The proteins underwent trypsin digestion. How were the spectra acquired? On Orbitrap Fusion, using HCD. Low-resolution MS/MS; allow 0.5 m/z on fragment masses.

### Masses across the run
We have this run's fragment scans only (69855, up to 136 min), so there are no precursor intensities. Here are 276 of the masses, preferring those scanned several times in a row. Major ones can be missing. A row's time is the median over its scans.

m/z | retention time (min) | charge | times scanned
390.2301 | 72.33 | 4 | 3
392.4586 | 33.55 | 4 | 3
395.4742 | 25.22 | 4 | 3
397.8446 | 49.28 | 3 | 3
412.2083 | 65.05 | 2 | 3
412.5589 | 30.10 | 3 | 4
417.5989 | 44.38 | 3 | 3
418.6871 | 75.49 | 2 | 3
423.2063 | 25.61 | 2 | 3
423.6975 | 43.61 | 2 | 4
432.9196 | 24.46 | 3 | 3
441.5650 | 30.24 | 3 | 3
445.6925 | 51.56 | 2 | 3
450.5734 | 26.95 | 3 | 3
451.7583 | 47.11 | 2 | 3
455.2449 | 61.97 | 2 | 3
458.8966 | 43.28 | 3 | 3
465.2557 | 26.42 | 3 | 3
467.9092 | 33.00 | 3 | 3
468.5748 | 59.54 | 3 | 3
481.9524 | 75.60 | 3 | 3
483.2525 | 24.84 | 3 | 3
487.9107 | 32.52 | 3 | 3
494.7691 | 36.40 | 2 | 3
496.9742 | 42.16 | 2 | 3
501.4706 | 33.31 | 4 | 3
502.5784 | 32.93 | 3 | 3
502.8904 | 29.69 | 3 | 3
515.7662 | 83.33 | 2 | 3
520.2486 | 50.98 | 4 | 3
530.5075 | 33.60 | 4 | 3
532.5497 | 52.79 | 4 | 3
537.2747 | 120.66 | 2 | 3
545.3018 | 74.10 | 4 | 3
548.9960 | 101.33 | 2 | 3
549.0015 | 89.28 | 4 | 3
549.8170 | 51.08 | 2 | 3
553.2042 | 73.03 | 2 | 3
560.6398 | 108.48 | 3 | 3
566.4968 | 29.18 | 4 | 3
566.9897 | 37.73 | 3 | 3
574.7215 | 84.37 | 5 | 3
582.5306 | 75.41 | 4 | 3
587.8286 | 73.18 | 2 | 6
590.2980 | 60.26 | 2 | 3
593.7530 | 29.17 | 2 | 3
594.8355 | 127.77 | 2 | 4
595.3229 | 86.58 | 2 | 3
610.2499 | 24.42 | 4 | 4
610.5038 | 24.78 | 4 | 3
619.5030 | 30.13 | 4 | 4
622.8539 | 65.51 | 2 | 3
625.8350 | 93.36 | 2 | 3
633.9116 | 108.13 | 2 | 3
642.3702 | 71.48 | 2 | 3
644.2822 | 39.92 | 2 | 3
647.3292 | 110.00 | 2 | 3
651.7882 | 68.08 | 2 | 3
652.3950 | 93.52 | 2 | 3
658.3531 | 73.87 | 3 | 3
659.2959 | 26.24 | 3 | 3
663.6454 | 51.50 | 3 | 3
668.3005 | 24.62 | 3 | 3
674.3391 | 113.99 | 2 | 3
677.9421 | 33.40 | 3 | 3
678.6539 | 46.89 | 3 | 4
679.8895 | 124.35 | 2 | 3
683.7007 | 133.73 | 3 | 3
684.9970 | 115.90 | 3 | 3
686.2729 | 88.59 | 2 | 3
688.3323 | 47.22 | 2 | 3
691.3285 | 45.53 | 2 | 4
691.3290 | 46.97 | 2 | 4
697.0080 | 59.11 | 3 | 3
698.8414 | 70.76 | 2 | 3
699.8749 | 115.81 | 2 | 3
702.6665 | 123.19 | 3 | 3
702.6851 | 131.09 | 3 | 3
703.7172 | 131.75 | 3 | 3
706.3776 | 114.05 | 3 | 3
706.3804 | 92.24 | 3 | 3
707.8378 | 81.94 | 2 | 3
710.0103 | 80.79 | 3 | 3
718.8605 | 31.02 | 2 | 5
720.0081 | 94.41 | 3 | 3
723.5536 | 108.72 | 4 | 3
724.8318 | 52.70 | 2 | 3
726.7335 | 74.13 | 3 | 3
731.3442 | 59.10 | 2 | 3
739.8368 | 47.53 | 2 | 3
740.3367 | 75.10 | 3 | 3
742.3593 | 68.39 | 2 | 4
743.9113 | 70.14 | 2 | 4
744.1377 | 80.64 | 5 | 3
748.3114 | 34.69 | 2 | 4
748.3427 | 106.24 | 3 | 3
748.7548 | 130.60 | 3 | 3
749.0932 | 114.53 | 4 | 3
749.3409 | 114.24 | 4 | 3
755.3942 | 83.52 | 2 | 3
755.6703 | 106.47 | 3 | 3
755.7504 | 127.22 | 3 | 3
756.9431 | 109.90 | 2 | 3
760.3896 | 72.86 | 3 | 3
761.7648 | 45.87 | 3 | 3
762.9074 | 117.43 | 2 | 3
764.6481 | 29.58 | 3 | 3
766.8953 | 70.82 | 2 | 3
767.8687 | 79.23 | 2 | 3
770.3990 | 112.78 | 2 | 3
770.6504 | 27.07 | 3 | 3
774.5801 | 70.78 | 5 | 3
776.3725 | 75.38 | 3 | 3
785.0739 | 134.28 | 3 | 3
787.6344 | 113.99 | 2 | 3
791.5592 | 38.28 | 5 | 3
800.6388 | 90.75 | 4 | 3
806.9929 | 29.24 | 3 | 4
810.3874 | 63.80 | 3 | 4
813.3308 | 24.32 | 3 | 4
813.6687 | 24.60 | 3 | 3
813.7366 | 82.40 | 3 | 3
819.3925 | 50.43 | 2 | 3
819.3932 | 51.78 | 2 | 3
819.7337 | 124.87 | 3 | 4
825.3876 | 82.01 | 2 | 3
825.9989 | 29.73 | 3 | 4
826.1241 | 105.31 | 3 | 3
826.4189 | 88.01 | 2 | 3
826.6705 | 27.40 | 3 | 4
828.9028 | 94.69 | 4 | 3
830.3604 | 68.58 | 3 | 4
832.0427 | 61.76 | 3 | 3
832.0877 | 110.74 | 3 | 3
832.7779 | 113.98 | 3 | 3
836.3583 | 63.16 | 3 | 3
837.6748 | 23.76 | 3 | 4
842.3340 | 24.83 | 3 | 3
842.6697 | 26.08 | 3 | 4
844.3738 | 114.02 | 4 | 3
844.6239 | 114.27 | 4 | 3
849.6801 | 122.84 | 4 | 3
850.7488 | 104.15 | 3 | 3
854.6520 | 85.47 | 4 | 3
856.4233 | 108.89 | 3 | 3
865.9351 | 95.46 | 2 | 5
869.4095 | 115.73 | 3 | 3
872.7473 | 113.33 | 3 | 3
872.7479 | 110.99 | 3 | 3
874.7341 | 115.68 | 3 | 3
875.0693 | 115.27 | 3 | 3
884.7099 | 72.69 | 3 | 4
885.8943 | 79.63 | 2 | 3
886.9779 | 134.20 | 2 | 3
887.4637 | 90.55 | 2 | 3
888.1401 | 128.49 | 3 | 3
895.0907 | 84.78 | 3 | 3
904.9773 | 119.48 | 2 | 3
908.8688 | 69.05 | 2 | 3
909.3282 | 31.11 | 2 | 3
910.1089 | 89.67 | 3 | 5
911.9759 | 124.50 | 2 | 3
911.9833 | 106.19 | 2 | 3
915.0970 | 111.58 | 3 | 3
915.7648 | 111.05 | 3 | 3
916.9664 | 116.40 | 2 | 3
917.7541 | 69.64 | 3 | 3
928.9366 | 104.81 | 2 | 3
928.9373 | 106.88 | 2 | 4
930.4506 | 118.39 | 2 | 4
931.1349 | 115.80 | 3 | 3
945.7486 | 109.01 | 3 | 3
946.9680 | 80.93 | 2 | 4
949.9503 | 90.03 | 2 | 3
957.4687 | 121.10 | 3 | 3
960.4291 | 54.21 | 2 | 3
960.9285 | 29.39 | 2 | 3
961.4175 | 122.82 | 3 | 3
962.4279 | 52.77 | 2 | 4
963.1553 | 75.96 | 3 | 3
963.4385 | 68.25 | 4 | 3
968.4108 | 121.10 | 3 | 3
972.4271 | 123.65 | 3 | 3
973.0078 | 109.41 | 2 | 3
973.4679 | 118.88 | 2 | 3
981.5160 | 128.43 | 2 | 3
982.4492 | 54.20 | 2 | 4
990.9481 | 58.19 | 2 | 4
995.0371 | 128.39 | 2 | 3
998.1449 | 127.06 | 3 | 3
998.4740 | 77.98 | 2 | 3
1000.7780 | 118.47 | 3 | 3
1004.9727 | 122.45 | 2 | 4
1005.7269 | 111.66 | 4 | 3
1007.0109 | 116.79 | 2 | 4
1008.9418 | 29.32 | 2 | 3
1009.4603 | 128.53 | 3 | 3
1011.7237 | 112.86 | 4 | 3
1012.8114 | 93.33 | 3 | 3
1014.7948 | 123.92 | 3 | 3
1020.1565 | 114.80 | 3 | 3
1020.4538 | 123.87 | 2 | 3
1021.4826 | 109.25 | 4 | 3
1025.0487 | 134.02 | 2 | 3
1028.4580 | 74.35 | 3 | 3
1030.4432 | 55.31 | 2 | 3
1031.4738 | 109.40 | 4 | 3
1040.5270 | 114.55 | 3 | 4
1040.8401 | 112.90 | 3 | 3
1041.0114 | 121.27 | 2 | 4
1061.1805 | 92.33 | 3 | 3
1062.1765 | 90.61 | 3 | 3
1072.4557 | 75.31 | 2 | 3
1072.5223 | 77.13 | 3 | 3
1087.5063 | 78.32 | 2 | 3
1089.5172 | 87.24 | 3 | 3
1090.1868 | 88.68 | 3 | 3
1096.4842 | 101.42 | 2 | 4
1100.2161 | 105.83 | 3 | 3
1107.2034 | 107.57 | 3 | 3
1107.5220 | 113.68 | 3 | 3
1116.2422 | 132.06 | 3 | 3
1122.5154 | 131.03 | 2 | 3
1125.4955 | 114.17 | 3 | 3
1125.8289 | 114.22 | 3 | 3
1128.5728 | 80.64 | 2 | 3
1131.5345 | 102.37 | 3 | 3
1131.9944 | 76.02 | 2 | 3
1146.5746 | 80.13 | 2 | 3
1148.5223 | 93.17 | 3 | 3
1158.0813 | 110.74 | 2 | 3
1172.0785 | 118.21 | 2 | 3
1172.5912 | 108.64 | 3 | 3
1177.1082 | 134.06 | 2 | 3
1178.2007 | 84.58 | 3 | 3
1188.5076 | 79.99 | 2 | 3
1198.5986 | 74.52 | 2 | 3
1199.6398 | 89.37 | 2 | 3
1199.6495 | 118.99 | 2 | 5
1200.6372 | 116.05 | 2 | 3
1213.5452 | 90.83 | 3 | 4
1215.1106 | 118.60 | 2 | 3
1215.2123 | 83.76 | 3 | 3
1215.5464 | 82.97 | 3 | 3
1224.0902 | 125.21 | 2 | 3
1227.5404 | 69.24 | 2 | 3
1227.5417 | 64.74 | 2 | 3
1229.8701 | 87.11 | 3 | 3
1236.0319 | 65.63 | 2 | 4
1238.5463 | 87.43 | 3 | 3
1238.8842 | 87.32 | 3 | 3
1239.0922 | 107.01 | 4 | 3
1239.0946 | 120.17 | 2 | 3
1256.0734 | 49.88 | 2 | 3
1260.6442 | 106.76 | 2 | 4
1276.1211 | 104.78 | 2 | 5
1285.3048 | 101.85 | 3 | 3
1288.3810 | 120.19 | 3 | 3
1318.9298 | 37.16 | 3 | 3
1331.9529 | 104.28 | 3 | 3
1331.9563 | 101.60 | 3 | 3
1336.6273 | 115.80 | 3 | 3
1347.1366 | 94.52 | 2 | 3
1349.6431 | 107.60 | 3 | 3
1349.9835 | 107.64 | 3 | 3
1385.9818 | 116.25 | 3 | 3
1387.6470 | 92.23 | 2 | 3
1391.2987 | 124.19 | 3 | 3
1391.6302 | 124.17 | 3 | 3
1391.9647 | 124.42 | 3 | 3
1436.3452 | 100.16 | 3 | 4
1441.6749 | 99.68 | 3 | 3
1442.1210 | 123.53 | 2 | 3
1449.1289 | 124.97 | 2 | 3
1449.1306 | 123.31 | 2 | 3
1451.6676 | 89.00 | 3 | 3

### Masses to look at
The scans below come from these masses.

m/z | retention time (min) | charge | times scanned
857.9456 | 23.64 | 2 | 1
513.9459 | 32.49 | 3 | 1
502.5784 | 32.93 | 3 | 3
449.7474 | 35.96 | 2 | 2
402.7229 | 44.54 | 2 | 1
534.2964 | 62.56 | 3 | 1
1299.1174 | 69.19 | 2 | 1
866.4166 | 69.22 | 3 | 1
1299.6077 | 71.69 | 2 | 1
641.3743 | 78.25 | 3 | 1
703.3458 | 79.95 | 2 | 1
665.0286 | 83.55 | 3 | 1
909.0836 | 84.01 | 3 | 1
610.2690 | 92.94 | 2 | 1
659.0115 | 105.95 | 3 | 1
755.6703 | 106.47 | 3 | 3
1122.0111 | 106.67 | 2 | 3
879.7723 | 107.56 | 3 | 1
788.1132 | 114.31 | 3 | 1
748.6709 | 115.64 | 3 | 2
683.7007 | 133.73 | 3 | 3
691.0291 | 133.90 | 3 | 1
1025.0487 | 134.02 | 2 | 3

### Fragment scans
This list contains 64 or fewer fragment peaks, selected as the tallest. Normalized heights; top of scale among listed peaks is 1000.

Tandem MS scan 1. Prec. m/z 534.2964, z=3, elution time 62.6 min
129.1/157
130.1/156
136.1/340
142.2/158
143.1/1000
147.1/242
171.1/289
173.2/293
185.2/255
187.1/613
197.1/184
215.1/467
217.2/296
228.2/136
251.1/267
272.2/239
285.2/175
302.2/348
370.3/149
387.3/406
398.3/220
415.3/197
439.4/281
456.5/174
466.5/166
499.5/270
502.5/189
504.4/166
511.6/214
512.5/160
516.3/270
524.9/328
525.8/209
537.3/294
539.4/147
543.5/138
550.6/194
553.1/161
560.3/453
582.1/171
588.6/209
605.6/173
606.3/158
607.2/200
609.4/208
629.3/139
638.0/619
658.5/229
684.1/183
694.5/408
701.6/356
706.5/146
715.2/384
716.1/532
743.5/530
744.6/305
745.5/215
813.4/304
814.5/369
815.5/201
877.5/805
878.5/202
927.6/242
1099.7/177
Marked peaks:
mz,ion
147.1,y1
743.5,y6
814.5,y7
927.6,y8
1099.7,y10
550.6,y10++
607.2,y11++
716.1,y13++
171.1,b2
129.1,y1-H2O
629.3,y5-NH3
143.1,a2
744.6,y6 13C
815.5,y7 13C
Proposed sequence: AVM[+15.9949]ALTALAPDRIDK
Confidence: 99%

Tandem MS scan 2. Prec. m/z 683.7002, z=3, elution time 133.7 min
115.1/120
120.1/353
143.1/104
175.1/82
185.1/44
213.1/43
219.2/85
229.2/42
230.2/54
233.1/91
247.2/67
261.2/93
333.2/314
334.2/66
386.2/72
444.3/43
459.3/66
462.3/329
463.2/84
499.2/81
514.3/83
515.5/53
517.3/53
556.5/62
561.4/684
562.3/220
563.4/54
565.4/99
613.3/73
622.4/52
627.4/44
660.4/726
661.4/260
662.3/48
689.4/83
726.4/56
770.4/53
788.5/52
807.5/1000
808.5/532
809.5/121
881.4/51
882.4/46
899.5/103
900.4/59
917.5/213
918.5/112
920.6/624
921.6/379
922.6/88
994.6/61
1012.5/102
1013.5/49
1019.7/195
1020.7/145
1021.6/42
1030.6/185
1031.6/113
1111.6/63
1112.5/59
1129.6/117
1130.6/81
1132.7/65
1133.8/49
Marked peaks:
mz,ion
175.1,y1
333.2,y3
462.3,y4
561.4,y5
660.4,y6
807.5,y7
920.6,y8
1019.7,y9
1132.7,y10
143.1,b2
230.2,b3
517.3,b6
689.4,b8
788.5,b9
917.5,b10
459.3,b10++
1030.6,b11
1129.6,b12
565.4,b12++
444.3,y4-H2O
386.2,b5-H2O
499.2,b6-H2O
770.4,b9-H2O
899.5,b10-H2O
1012.5,b11-H2O
1111.6,b12-H2O
115.1,a2
120.1,immonium F
463.2,y4 13C
562.3,y5 13C
808.5,y7 13C
900.4,b10-H2O 13C
918.5,b10 13C
921.6,y8 13C
1013.5,b11-H2O 13C
1020.7,y9 13C
1031.6,b11 13C
1130.6,b12 13C
1133.8,y10 13C
Proposed sequence: AASSSIGDVELVIFVVEGTR
Confidence: 99%

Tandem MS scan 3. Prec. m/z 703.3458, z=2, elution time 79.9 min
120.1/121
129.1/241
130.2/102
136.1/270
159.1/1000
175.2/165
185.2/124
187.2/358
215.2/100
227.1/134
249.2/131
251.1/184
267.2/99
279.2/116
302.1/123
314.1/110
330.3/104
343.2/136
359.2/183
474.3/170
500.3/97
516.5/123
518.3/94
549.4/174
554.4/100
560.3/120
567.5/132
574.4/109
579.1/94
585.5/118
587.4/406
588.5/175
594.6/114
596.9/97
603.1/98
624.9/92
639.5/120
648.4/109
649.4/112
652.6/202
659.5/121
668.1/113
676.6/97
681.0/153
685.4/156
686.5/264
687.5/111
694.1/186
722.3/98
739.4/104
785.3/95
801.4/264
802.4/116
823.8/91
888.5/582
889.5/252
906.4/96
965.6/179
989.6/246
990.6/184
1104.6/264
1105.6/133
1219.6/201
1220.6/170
Marked peaks:
mz,ion
175.2,y1
359.2,y3
474.3,y4
587.4,y5
686.5,y6
888.5,y8
989.6,y9
1104.6,y10
1219.6,y11
187.2,b2
302.1,b3
518.3,b5
500.3,b5-H2O
159.1,a2
801.4,y7 or b8-H2O
588.5,y5 13C
687.5,y6 13C
889.5,y8 13C
990.6,y9 13C
1105.6,y10 13C
1220.6,y11 13C
Proposed sequence: SVDDTSDVIDALR
Confidence: 99%

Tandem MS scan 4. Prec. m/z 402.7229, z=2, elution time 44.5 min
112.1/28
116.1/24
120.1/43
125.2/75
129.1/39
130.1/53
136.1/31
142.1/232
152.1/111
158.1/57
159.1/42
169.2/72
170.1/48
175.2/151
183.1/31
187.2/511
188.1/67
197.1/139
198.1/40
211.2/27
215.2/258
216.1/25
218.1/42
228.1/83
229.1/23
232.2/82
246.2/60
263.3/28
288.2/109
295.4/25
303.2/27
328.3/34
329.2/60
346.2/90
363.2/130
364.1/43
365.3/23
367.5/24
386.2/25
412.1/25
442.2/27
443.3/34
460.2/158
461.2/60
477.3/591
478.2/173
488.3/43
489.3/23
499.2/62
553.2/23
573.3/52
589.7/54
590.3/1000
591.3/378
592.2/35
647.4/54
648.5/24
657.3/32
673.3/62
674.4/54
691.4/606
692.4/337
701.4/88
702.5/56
Marked peaks:
mz,ion
175.2,y1
232.2,y2
363.2,y3
477.3,y4
590.3,y5
691.4,y6
215.2,b2
328.3,b3
158.1,y1-NH3
460.2,y4-NH3
673.3,y6-H2O
197.1,b2-H2O
187.2,a2
346.2,y3-NH3 or y6++
364.1,y3 13C
461.2,y4-NH3 13C
478.2,y4 13C
591.3,y5 13C
692.4,y6 13C
Proposed sequence: LTLNMGR
Confidence: 99%

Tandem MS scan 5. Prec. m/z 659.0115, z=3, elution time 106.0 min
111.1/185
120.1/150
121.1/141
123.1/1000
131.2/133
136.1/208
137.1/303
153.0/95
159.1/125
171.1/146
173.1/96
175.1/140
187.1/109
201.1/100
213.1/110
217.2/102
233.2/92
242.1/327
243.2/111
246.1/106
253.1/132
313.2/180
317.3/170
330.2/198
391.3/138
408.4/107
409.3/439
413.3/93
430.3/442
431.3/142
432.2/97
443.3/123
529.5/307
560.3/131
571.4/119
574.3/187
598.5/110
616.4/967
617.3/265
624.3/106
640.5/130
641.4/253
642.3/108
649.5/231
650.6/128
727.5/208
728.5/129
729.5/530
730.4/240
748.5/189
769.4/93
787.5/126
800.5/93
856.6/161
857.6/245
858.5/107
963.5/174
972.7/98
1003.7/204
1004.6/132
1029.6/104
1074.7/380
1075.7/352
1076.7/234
Marked peaks:
mz,ion
175.1,y1
246.1,y2
317.3,y3
159.1,y3++
430.3,y4
529.5,y5
616.4,y6
729.5,y7
800.5,y8
857.6,y9
972.7,y10
1029.6,y11
217.2,b2
330.2,b3
443.3,b4
413.3,y4-NH3
856.6,b18-H2O++
431.3,y4 13C
617.3,y6 13C
730.4,y7 13C
858.5,y9 13C
Proposed sequence: ICLIDETGTGDGALSVLAAR
Confidence: 90%

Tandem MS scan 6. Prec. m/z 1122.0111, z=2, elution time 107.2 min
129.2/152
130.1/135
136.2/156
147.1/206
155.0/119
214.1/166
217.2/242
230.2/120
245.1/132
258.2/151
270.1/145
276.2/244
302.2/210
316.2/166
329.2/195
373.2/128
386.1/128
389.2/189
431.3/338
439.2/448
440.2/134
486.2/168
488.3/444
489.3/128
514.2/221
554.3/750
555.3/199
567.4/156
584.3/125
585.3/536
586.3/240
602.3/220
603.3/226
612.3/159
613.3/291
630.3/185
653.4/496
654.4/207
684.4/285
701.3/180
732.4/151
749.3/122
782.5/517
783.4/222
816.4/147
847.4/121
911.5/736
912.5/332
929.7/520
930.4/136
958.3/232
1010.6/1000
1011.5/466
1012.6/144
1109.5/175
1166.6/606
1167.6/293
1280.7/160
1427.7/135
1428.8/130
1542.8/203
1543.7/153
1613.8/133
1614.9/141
Marked peaks:
mz,ion
147.1,y1
276.2,y2
439.2,y3
554.3,y4
653.4,y5
782.5,y6
911.5,y7
1010.6,y8
1109.5,y9
1166.6,y10
1280.7,y11
1427.7,y12
1542.8,y13
1613.8,y14
929.7,y16++
214.1,b2
329.2,b3
386.1,b4
630.3,b6
701.3,b7
816.4,b8
129.2,y1-H2O
258.2,y2-H2O
612.3,b6-H2O
613.3,b6-NH3
684.4,b7-NH3
602.3,a6
136.2,immonium Y
440.2,y3 13C
555.3,y4 13C
654.4,y5 13C
783.4,y6 13C
912.5,y7 13C
1011.5,y8 13C
1167.6,y10 13C
1428.8,y12 13C
1543.7,y13 13C
1614.9,y14 13C
Proposed sequence: VNDGPFADFNGVVEEVDYEK
Confidence: 99%

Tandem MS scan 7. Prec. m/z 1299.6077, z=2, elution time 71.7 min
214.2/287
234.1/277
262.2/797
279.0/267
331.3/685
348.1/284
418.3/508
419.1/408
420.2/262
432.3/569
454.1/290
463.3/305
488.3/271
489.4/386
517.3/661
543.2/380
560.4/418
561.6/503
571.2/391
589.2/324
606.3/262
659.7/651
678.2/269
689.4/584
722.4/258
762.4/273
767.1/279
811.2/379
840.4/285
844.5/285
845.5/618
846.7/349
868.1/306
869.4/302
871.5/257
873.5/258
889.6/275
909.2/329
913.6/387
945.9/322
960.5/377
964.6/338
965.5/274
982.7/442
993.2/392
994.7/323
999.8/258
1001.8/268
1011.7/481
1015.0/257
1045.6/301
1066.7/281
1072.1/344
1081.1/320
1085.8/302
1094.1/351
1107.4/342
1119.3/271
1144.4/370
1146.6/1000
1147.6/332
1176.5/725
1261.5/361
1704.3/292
Marked peaks:
mz,ion
331.3,y3
432.3,y4
560.4,y5
689.4,y6
845.5,y8
960.5,y9
1146.6,y11
1261.5,y12
262.2,b2
606.3,b6
418.3,b4-H2O
517.3,b5-H2O
589.2,b6-NH3
234.1,a2
846.7,y8 13C
1147.6,y11 13C
Proposed sequence: NFSSVAASSGNTTLN[+0.9840]GEDGVEQTAIK
Confidence: 85%

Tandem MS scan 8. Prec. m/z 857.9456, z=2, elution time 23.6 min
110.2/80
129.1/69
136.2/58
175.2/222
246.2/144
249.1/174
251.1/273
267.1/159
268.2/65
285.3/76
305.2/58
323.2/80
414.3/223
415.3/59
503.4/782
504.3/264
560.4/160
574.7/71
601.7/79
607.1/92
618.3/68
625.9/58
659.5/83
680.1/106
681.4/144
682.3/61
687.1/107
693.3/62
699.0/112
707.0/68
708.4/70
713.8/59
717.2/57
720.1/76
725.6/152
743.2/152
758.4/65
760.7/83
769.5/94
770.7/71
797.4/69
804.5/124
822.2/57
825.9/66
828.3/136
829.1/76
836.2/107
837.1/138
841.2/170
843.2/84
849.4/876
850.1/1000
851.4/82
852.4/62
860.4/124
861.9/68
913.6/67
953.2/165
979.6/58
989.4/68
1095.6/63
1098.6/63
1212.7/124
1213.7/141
Marked peaks:
mz,ion
175.2,y1
503.4,y4
618.3,y5
804.5,y7
285.3,b2
414.3,b3
797.4,b7
1212.7,b11
708.4,b6-H2O
129.1,a1
769.5,a7
849.4,prec-H2O++
415.3,b3 13C
504.3,y4 13C
Proposed sequence: RKEPNTANSVDISQR
Confidence: 99%

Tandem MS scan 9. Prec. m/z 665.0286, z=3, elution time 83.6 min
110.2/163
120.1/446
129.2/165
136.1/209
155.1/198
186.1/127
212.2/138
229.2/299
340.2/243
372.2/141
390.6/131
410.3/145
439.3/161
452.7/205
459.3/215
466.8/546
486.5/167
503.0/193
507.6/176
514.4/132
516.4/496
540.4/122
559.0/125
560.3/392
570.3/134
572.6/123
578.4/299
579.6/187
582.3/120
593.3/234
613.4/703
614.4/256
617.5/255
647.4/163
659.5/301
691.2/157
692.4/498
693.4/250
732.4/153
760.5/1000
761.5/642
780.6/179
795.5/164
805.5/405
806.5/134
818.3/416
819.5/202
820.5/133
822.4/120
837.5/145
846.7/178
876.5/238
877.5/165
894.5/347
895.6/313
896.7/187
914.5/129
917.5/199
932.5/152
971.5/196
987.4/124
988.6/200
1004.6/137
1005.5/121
Marked peaks:
mz,ion
439.3,y4
570.3,y5
780.6,y7
837.5,y8
894.5,y9
540.4,y11++
617.5,y13++
691.2,y14++
514.4,b5
613.4,b6
760.5,b7
914.5,b9
971.5,b10
486.5,b10++
846.7,b17++
876.5,y18++ or y9-H2O
659.5,prec-H2O+++
110.2,immonium H
120.1,immonium F
614.4,b6 13C
761.5,b7 13C
Proposed sequence: KLNSAVFPGGQGGPLMHVIA
Confidence: 99%

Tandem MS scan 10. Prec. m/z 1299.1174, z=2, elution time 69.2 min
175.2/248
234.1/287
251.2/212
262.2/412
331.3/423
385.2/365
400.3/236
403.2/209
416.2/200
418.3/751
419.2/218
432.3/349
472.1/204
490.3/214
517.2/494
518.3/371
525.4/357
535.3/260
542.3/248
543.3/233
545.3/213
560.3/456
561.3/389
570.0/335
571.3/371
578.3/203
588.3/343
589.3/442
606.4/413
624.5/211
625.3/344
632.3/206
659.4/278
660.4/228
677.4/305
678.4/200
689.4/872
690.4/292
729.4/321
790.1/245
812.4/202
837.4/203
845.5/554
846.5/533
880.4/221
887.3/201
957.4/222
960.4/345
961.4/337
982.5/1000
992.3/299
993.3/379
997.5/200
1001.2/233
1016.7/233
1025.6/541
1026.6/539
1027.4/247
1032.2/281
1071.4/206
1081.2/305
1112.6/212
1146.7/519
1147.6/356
Relative to scan 7, this peptide measures about 0.98 Da lighter. Recurring here: scan 7's b6, y3, y4, y5, y6, y8, y9 and y11.
Marked peaks:
mz,ion
331.3,y3
432.3,y4
560.3,y5
689.4,y6
845.5,y8
960.4,y9
1146.7,y11
1032.2,y21++
262.2,b2
535.3,b5
606.4,b6
677.4,b7
418.3,b4-H2O
517.2,b5-H2O
588.3,b6-H2O
589.3,b6-NH3
659.4,b7-H2O
234.1,a2
578.3,a6
880.4,a10
690.4,y6 13C
1147.6,y11 13C
Proposed sequence: NFSSVAASSGNTTLNGEDGVEQTAIK
Confidence: 90%

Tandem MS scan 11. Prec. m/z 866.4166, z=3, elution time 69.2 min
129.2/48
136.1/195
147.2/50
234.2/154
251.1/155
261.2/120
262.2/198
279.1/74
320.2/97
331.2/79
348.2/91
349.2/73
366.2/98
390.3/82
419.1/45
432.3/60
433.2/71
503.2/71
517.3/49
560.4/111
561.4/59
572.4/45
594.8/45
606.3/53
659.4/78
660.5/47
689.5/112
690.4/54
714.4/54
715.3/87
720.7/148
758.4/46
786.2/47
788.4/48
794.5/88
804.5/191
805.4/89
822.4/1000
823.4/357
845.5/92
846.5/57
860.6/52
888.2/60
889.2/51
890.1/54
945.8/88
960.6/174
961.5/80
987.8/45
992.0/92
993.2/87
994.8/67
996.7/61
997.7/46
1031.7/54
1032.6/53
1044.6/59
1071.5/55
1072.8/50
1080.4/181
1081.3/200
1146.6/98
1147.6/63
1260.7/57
Same neutral mass as scan 10, in a different charge state and at about the same time. Shared peaks include scan 10's b2, b6, y4, y5, y6, y8, y9 and y11.
Marked peaks:
mz,ion
147.2,y1
432.3,y4
560.4,y5
689.5,y6
845.5,y8
960.6,y9
1146.6,y11
1260.7,y12
996.7,y20++
262.2,b2
349.2,b3
606.3,b6
129.2,y1-H2O
1071.5,y10-H2O
419.1,b4-NH3
517.3,b5-H2O
659.4,b7-H2O
234.2,a2
690.4,y6 13C
846.5,y8 13C
961.5,y9 13C
1147.6,y11 13C
Proposed sequence: NFSSVAASSGNTTLNGEDGVEQTAIK
Confidence: 99%

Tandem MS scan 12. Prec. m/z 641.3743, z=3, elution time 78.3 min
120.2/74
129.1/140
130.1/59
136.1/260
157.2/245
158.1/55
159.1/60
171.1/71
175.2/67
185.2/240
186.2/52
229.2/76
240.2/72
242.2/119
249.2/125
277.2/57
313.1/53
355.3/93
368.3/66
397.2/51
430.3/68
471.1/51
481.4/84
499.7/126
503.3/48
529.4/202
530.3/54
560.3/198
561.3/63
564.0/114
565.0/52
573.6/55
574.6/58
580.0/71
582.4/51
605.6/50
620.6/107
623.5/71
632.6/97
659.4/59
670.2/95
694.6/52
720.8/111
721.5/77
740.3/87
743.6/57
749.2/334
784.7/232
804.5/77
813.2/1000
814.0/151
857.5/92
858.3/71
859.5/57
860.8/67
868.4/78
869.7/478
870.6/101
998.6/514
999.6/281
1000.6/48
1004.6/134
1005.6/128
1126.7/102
Marked peaks:
mz,ion
175.2,y1
430.3,y4
998.6,y9
1126.7,y10
564.0,y10++
620.6,y11++
670.2,y12++
720.8,y13++
749.2,y14++
784.7,y15++
813.2,y16++
869.7,y17++
185.2,b2
355.3,b4
242.2,b6++
229.2,y2-NH3
157.2,a2 or y1-H2O
499.7,y9++ or y14+++
999.6,y9 13C
Proposed sequence: ALIGAGTVLKPEQVDALAR
Confidence: 98%

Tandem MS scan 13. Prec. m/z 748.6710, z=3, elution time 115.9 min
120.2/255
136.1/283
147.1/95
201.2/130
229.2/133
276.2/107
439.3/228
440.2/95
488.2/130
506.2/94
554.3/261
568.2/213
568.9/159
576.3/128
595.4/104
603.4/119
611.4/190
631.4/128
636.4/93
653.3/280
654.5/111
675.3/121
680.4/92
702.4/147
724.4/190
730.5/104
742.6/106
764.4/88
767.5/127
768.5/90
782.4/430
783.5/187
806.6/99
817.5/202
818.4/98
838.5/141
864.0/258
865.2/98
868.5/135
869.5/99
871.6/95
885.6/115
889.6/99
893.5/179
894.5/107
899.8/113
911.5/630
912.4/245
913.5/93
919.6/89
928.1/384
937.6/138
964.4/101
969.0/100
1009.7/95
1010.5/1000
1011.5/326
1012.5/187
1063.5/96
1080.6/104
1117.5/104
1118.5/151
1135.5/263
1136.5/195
Compared with scan 6, the neutral mass is about 0.98 Da heavier. The peaks in common include scan 6's y1, y2, y3, y4, y5, y6, y7 and y8.
Marked peaks:
mz,ion
147.1,y1
276.2,y2
439.3,y3
554.3,y4
653.3,y5
782.4,y6
911.5,y7
1010.5,y8
631.4,b6
702.4,b7
817.5,b8
964.4,b9
1135.5,b11
568.2,b11++
636.4,y5-NH3
893.5,y7-H2O
1117.5,b11-H2O
120.2,immonium F
136.1,immonium Y
654.5,y5 13C
783.5,y6 13C
818.4,b8 13C
894.5,y7-H2O 13C
912.4,y7 13C
1011.5,y8 13C
1136.5,b11 13C
Proposed sequence: VN[+0.9840]DGPFADFNGVVEEVDYEK
Confidence: 90%

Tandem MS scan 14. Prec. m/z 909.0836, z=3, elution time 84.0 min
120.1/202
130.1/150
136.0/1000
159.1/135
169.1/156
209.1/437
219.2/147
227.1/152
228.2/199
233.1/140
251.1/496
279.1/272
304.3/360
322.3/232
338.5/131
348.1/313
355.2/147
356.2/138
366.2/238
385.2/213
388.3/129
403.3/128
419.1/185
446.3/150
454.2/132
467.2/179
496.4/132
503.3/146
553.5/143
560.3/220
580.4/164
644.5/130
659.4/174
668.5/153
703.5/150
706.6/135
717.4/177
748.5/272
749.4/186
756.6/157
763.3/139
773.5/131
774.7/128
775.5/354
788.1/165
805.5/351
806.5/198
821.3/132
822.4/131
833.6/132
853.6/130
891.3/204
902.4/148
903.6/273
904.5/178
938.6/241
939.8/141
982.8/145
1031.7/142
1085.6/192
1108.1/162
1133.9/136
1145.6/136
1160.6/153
Marked peaks:
mz,ion
304.3,y2
467.2,y3
580.4,y4
717.4,y5
902.4,y7
1031.7,y8
1160.6,y9
209.1,b2
322.3,b3
775.5,b7
388.3,b7++
938.6,b8
1085.6,b9
644.5,b11++
659.4,b6-NH3
120.1,immonium F
136.0,immonium Y
Proposed sequence: HALPEQVYFVCYDEENAHLYER
Confidence: 90%

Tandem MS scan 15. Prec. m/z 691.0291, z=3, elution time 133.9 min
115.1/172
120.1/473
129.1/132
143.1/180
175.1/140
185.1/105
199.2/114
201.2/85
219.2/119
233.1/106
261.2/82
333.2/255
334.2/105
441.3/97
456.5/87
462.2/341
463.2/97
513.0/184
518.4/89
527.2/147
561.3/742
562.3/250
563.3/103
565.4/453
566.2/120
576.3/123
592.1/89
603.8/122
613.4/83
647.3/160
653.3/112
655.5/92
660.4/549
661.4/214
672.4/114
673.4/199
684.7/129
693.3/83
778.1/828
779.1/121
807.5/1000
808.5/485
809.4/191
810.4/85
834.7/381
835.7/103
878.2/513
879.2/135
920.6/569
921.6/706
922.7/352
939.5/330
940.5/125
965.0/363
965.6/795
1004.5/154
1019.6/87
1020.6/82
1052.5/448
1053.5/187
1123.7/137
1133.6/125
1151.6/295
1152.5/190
Against scan 2, the neutral mass is about 21.99 Da heavier. Shared peaks include scan 2's y1, y3, y4, y5, y6, y7, y8 and y9. Shifted by that mass, divided by the ion's charge: that scan's b10 to 939.5, b11 to 1052.5, b12 to 1151.6, b12++ to 576.3.
Marked peaks:
mz,ion
175.1,y1
333.2,y3
462.2,y4
561.3,y5
660.4,y6
807.5,y7
920.6,y8
1019.6,y9
778.1,y14++
834.7,y15++
878.2,y16++
921.6,y17++
965.0,y18++
143.1,b2
939.5,b10
1052.5,b11
527.2,b11++
1151.6,b12
576.3,b12++
693.3,b8-H2O
115.1,a2
120.1,immonium F
463.2,y4 13C
562.3,y5 13C
661.4,y6 13C
808.5,y7 13C
940.5,b10 13C
1053.5,b11 13C
1152.5,b12 13C
Proposed sequence: AASSSIGDVELVIFVVEGTR, carrying a sodium ion in place of a proton (+21.982 Da) at an undetermined site
Confidence: 90%

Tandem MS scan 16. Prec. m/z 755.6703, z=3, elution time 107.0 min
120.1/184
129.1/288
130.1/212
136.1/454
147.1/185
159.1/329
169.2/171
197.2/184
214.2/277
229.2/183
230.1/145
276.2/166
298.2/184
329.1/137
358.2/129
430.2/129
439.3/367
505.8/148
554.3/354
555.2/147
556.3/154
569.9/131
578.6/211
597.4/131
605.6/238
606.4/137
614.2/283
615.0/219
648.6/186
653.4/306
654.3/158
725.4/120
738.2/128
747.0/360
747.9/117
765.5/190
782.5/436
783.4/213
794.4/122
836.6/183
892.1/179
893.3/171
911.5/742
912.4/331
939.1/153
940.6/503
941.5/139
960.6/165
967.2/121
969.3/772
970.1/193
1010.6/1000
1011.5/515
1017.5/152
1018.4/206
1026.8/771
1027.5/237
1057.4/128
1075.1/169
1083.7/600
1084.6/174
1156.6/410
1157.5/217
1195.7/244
Relative to scan 6, the neutral mass is about 21.98 Da heavier. The peaks in common include scan 6's y1, y2, y3, y4, y5, y6, y7 and y8. Shifted by that mass, divided by the ion's charge: scan 6's y16++ to 940.6.
Marked peaks:
mz,ion
147.1,y1
276.2,y2
439.3,y3
554.3,y4
653.4,y5
782.5,y6
911.5,y7
1010.6,y8
505.8,y8++
892.1,y15++
940.6,y16++
969.3,y17++
1026.8,y18++
1083.7,y19++
214.2,b2
329.1,b3
1156.6,b11
129.1,y1-H2O
1017.5,y18-H2O++
197.2,b2-NH3
569.9,b11-H2O++
358.2,a4
120.1,immonium F
136.1,immonium Y
555.2,y4 13C
654.3,y5 13C
783.4,y6 13C
912.4,y7 13C
1011.5,y8 13C
1157.5,b11 13C
Proposed sequence: VNDGPFADFNGVVEEVDYEK + a sodium ion in place of a proton (+21.982 Da) (site open)
Confidence: 90%

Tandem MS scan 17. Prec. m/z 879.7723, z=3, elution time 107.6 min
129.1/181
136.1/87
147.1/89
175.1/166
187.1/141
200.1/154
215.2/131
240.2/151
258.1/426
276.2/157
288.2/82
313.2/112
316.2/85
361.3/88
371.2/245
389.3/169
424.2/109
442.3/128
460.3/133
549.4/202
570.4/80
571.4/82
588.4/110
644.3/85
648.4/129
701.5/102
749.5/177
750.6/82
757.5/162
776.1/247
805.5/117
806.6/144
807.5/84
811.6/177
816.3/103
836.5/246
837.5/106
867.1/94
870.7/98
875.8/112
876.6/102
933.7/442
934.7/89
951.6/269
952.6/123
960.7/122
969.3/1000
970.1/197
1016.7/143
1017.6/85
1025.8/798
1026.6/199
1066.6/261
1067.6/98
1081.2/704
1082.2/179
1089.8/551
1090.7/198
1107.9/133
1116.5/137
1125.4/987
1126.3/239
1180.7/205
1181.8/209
Marked peaks:
mz,ion
288.2,y2
549.4,y4
648.4,y5
749.5,y6
836.5,y7
951.6,y8
1066.6,y9
1180.7,y10
776.1,y13++
811.6,y14++
933.7,y16++
969.3,y17++
1025.8,y18++
1089.8,y19++
1125.4,y20++
1181.8,y21++
276.2,b3
389.3,b4
460.3,b5
588.4,b6
701.5,b7
258.1,b3-H2O
371.2,b4-H2O
442.3,b5-H2O
570.4,b6-H2O
571.4,b6-NH3
147.1,a2
361.3,a4
175.1,b2 or y1
750.6,y6 13C
837.5,y7 13C
952.6,y8 13C
1067.6,y9 13C
Proposed sequence: SSTLAQLADEAKELNDDSTVNFLR
Confidence: 99%

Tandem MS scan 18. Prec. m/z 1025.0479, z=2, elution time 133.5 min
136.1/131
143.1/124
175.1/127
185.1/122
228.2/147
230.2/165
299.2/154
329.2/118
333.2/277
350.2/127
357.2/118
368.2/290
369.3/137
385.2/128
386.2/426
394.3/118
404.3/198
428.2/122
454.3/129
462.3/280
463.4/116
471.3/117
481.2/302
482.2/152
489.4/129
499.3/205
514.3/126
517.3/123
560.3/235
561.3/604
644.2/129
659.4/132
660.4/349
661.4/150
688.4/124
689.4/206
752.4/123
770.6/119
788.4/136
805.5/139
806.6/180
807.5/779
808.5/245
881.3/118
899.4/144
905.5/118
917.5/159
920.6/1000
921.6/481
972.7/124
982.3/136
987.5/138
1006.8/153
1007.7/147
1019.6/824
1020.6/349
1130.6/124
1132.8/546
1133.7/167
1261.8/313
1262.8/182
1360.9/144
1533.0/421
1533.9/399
Same neutral mass as scan 2, in a different charge state and at about the same time. The peaks in common include scan 2's y3, y4, y5, y6, y7, y8, y9 and y10.
Marked peaks:
mz,ion
175.1,y1
333.2,y3
462.3,y4
561.3,y5
660.4,y6
807.5,y7
920.6,y8
1019.6,y9
1132.8,y10
1261.8,y11
1360.9,y12
1533.0,y14
143.1,b2
230.2,b3
404.3,b5
517.3,b6
689.4,b8
788.4,b9
917.5,b10
299.2,b4-H2O
386.2,b5-H2O
499.3,b6-H2O
770.6,b9-H2O
899.4,b10-H2O
489.4,a6
463.4,y4 13C
808.5,y7 13C
921.6,y8 13C
1020.6,y9 13C
1133.7,y10 13C
1262.8,y11 13C
1533.9,y14 13C
Proposed sequence: AASSSIGDVELVIFVVEGTR
Confidence: 99%

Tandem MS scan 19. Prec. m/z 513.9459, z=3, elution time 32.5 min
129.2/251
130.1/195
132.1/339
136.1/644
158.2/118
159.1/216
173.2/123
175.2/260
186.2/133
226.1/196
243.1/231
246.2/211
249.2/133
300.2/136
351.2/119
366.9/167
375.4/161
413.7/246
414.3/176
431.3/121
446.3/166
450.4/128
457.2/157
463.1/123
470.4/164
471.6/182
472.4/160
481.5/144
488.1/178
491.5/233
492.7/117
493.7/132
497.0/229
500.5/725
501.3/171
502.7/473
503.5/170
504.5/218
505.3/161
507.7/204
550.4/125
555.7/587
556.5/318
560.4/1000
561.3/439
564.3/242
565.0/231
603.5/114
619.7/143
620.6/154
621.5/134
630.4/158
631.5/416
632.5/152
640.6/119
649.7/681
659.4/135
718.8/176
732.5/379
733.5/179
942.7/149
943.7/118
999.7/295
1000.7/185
Marked peaks:
mz,ion
175.2,y1
431.3,y3
560.4,y4
631.5,y5
732.5,y6
366.9,y6++
942.7,y8
999.7,y9
500.5,y9++
564.3,y10++
649.7,y12++
243.1,b2
300.2,b3
555.7,b11++
158.2,y1-NH3
226.1,b2-NH3
446.3,b9-H2O++
561.3,y4 13C
632.5,y5 13C
733.5,y6 13C
1000.7,y9 13C
Proposed sequence: NQGLQGPLTAEQKR
Confidence: 99%

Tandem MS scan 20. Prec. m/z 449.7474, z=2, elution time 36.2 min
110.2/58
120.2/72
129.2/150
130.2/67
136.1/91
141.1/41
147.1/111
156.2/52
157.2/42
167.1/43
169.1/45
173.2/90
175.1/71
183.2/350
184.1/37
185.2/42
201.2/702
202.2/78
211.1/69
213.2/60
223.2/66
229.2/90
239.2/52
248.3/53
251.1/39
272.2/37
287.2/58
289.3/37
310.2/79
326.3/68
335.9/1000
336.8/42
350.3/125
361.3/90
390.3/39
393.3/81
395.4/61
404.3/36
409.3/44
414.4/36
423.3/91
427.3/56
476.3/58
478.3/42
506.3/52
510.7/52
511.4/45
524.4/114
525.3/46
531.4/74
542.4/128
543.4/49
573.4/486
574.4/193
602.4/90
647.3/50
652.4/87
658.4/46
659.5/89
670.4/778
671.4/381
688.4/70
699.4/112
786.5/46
Marked peaks:
mz,ion
147.1,y1
248.3,y2
361.3,y3
476.3,y4
573.4,y5
287.2,y5++
670.4,y6
335.9,y6++
229.2,b2
326.3,b3
423.3,b4
129.2,y1-H2O
652.4,y6-H2O
211.1,b2-H2O
201.2,a2
574.4,y5 13C
671.4,y6 13C
Proposed sequence: EVPPDLTK
Confidence: 99%

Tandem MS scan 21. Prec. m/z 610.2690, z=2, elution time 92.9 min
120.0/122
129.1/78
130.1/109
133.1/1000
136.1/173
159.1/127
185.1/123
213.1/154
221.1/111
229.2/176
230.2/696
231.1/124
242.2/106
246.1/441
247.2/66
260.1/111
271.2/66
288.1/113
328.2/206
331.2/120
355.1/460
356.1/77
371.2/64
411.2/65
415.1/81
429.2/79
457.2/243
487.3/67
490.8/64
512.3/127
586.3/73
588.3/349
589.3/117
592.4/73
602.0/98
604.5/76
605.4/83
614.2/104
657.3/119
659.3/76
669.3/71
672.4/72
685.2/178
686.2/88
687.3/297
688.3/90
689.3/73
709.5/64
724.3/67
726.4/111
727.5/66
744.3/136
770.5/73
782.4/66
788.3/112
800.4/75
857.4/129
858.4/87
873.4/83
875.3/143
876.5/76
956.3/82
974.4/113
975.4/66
Marked peaks:
mz,ion
133.1,y1
246.1,y2
605.4,y5
288.1,b2
744.3,b6
875.3,b7
974.4,b8
229.2,y2-NH3
328.2,y3-NH3
588.3,y5-NH3
271.2,b2-NH3
857.4,b7-H2O
956.3,b8-H2O
260.1,a2
589.3,y5-NH3 13C
858.4,b7-H2O 13C
876.5,b7 13C
975.4,b8 13C
Proposed sequence: WTPDDEMVLN
Confidence: 99%

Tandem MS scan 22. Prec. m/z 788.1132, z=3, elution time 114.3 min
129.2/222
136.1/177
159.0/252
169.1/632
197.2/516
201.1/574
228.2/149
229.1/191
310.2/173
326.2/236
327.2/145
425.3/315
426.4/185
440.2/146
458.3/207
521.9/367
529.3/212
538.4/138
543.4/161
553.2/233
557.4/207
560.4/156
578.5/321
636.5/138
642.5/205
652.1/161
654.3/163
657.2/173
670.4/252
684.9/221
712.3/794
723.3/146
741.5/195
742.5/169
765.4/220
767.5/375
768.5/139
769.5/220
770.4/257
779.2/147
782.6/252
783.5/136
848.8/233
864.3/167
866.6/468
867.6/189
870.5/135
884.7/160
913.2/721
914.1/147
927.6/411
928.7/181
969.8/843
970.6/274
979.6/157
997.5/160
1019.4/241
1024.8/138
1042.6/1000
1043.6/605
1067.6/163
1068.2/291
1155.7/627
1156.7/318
Marked peaks:
mz,ion
529.3,y4
642.5,y5
741.5,y6
870.5,y7
927.6,y8
1042.6,y9
521.9,y9++
1155.7,y10
578.5,y10++
884.7,y16++
913.2,y17++
969.8,y18++
1019.4,y19++
1067.6,y20++
712.3,y20+++
229.1,b2
326.2,b3
425.3,b4
538.4,b5
652.1,b13-H2O++
201.1,a2
928.7,y8 13C
1043.6,y9 13C
1156.7,y10 13C
Proposed sequence: DLPVLGADTIVILN[+0.9840]GEVLEKPR
Confidence: 98%

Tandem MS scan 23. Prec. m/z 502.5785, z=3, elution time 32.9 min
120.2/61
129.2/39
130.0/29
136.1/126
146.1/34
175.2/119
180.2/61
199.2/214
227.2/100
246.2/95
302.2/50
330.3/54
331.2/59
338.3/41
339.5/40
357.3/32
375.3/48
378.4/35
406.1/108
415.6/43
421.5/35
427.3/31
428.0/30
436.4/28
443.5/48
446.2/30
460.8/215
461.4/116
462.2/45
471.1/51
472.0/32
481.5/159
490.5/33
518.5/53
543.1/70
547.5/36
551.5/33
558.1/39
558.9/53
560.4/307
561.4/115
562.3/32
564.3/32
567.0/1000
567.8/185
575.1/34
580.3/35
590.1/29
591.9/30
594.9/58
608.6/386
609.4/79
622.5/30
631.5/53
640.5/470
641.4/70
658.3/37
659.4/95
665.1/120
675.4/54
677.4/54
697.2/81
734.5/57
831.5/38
Marked peaks:
mz,ion
175.2,y1
331.2,y2
675.4,y5
460.8,y7++
567.0,y9++
640.5,y10++
697.2,y11++
227.2,b2
831.5,b7
199.2,a2
Proposed sequence: LLM[+15.9949]PDNMSQERR
Confidence: 99%

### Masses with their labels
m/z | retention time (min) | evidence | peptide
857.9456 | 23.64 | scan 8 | RKEPNTANSVDISQR
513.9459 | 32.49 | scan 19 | NQGLQGPLTAEQKR
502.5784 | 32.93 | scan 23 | LLM[+15.9949]PDNMSQERR
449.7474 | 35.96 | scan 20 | EVPPDLTK
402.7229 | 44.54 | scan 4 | LTLNMGR
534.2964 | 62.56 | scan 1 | AVM[+15.9949]ALTALAPDRIDK
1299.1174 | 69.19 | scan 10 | NFSSVAASSGNTTLNGEDGVEQTAIK
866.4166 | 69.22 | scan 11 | NFSSVAASSGNTTLNGEDGVEQTAIK
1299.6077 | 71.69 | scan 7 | NFSSVAASSGNTTLN[+0.9840]GEDGVEQTAIK
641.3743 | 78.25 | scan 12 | ALIGAGTVLKPEQVDALAR
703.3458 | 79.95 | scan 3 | SVDDTSDVIDALR
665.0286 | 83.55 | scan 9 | KLNSAVFPGGQGGPLMHVIA
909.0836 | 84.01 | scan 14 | HALPEQVYFVCYDEENAHLYER
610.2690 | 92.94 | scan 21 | WTPDDEMVLN
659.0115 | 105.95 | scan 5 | ICLIDETGTGDGALSVLAAR
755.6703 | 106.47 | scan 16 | VNDGPFADFNGVVEEVDYEK plus a sodium ion in place of a proton (+21.982 Da), site not determined
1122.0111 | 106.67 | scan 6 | VNDGPFADFNGVVEEVDYEK
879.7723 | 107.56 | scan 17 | SSTLAQLADEAKELNDDSTVNFLR
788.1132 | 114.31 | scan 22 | DLPVLGADTIVILN[+0.9840]GEVLEKPR
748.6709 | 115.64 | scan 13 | VN[+0.9840]DGPFADFNGVVEEVDYEK
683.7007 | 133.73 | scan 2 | AASSSIGDVELVIFVVEGTR
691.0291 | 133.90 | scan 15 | AASSSIGDVELVIFVVEGTR plus a sodium ion in place of a proton (+21.982 Da), site not determined
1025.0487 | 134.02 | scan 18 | AASSSIGDVELVIFVVEGTR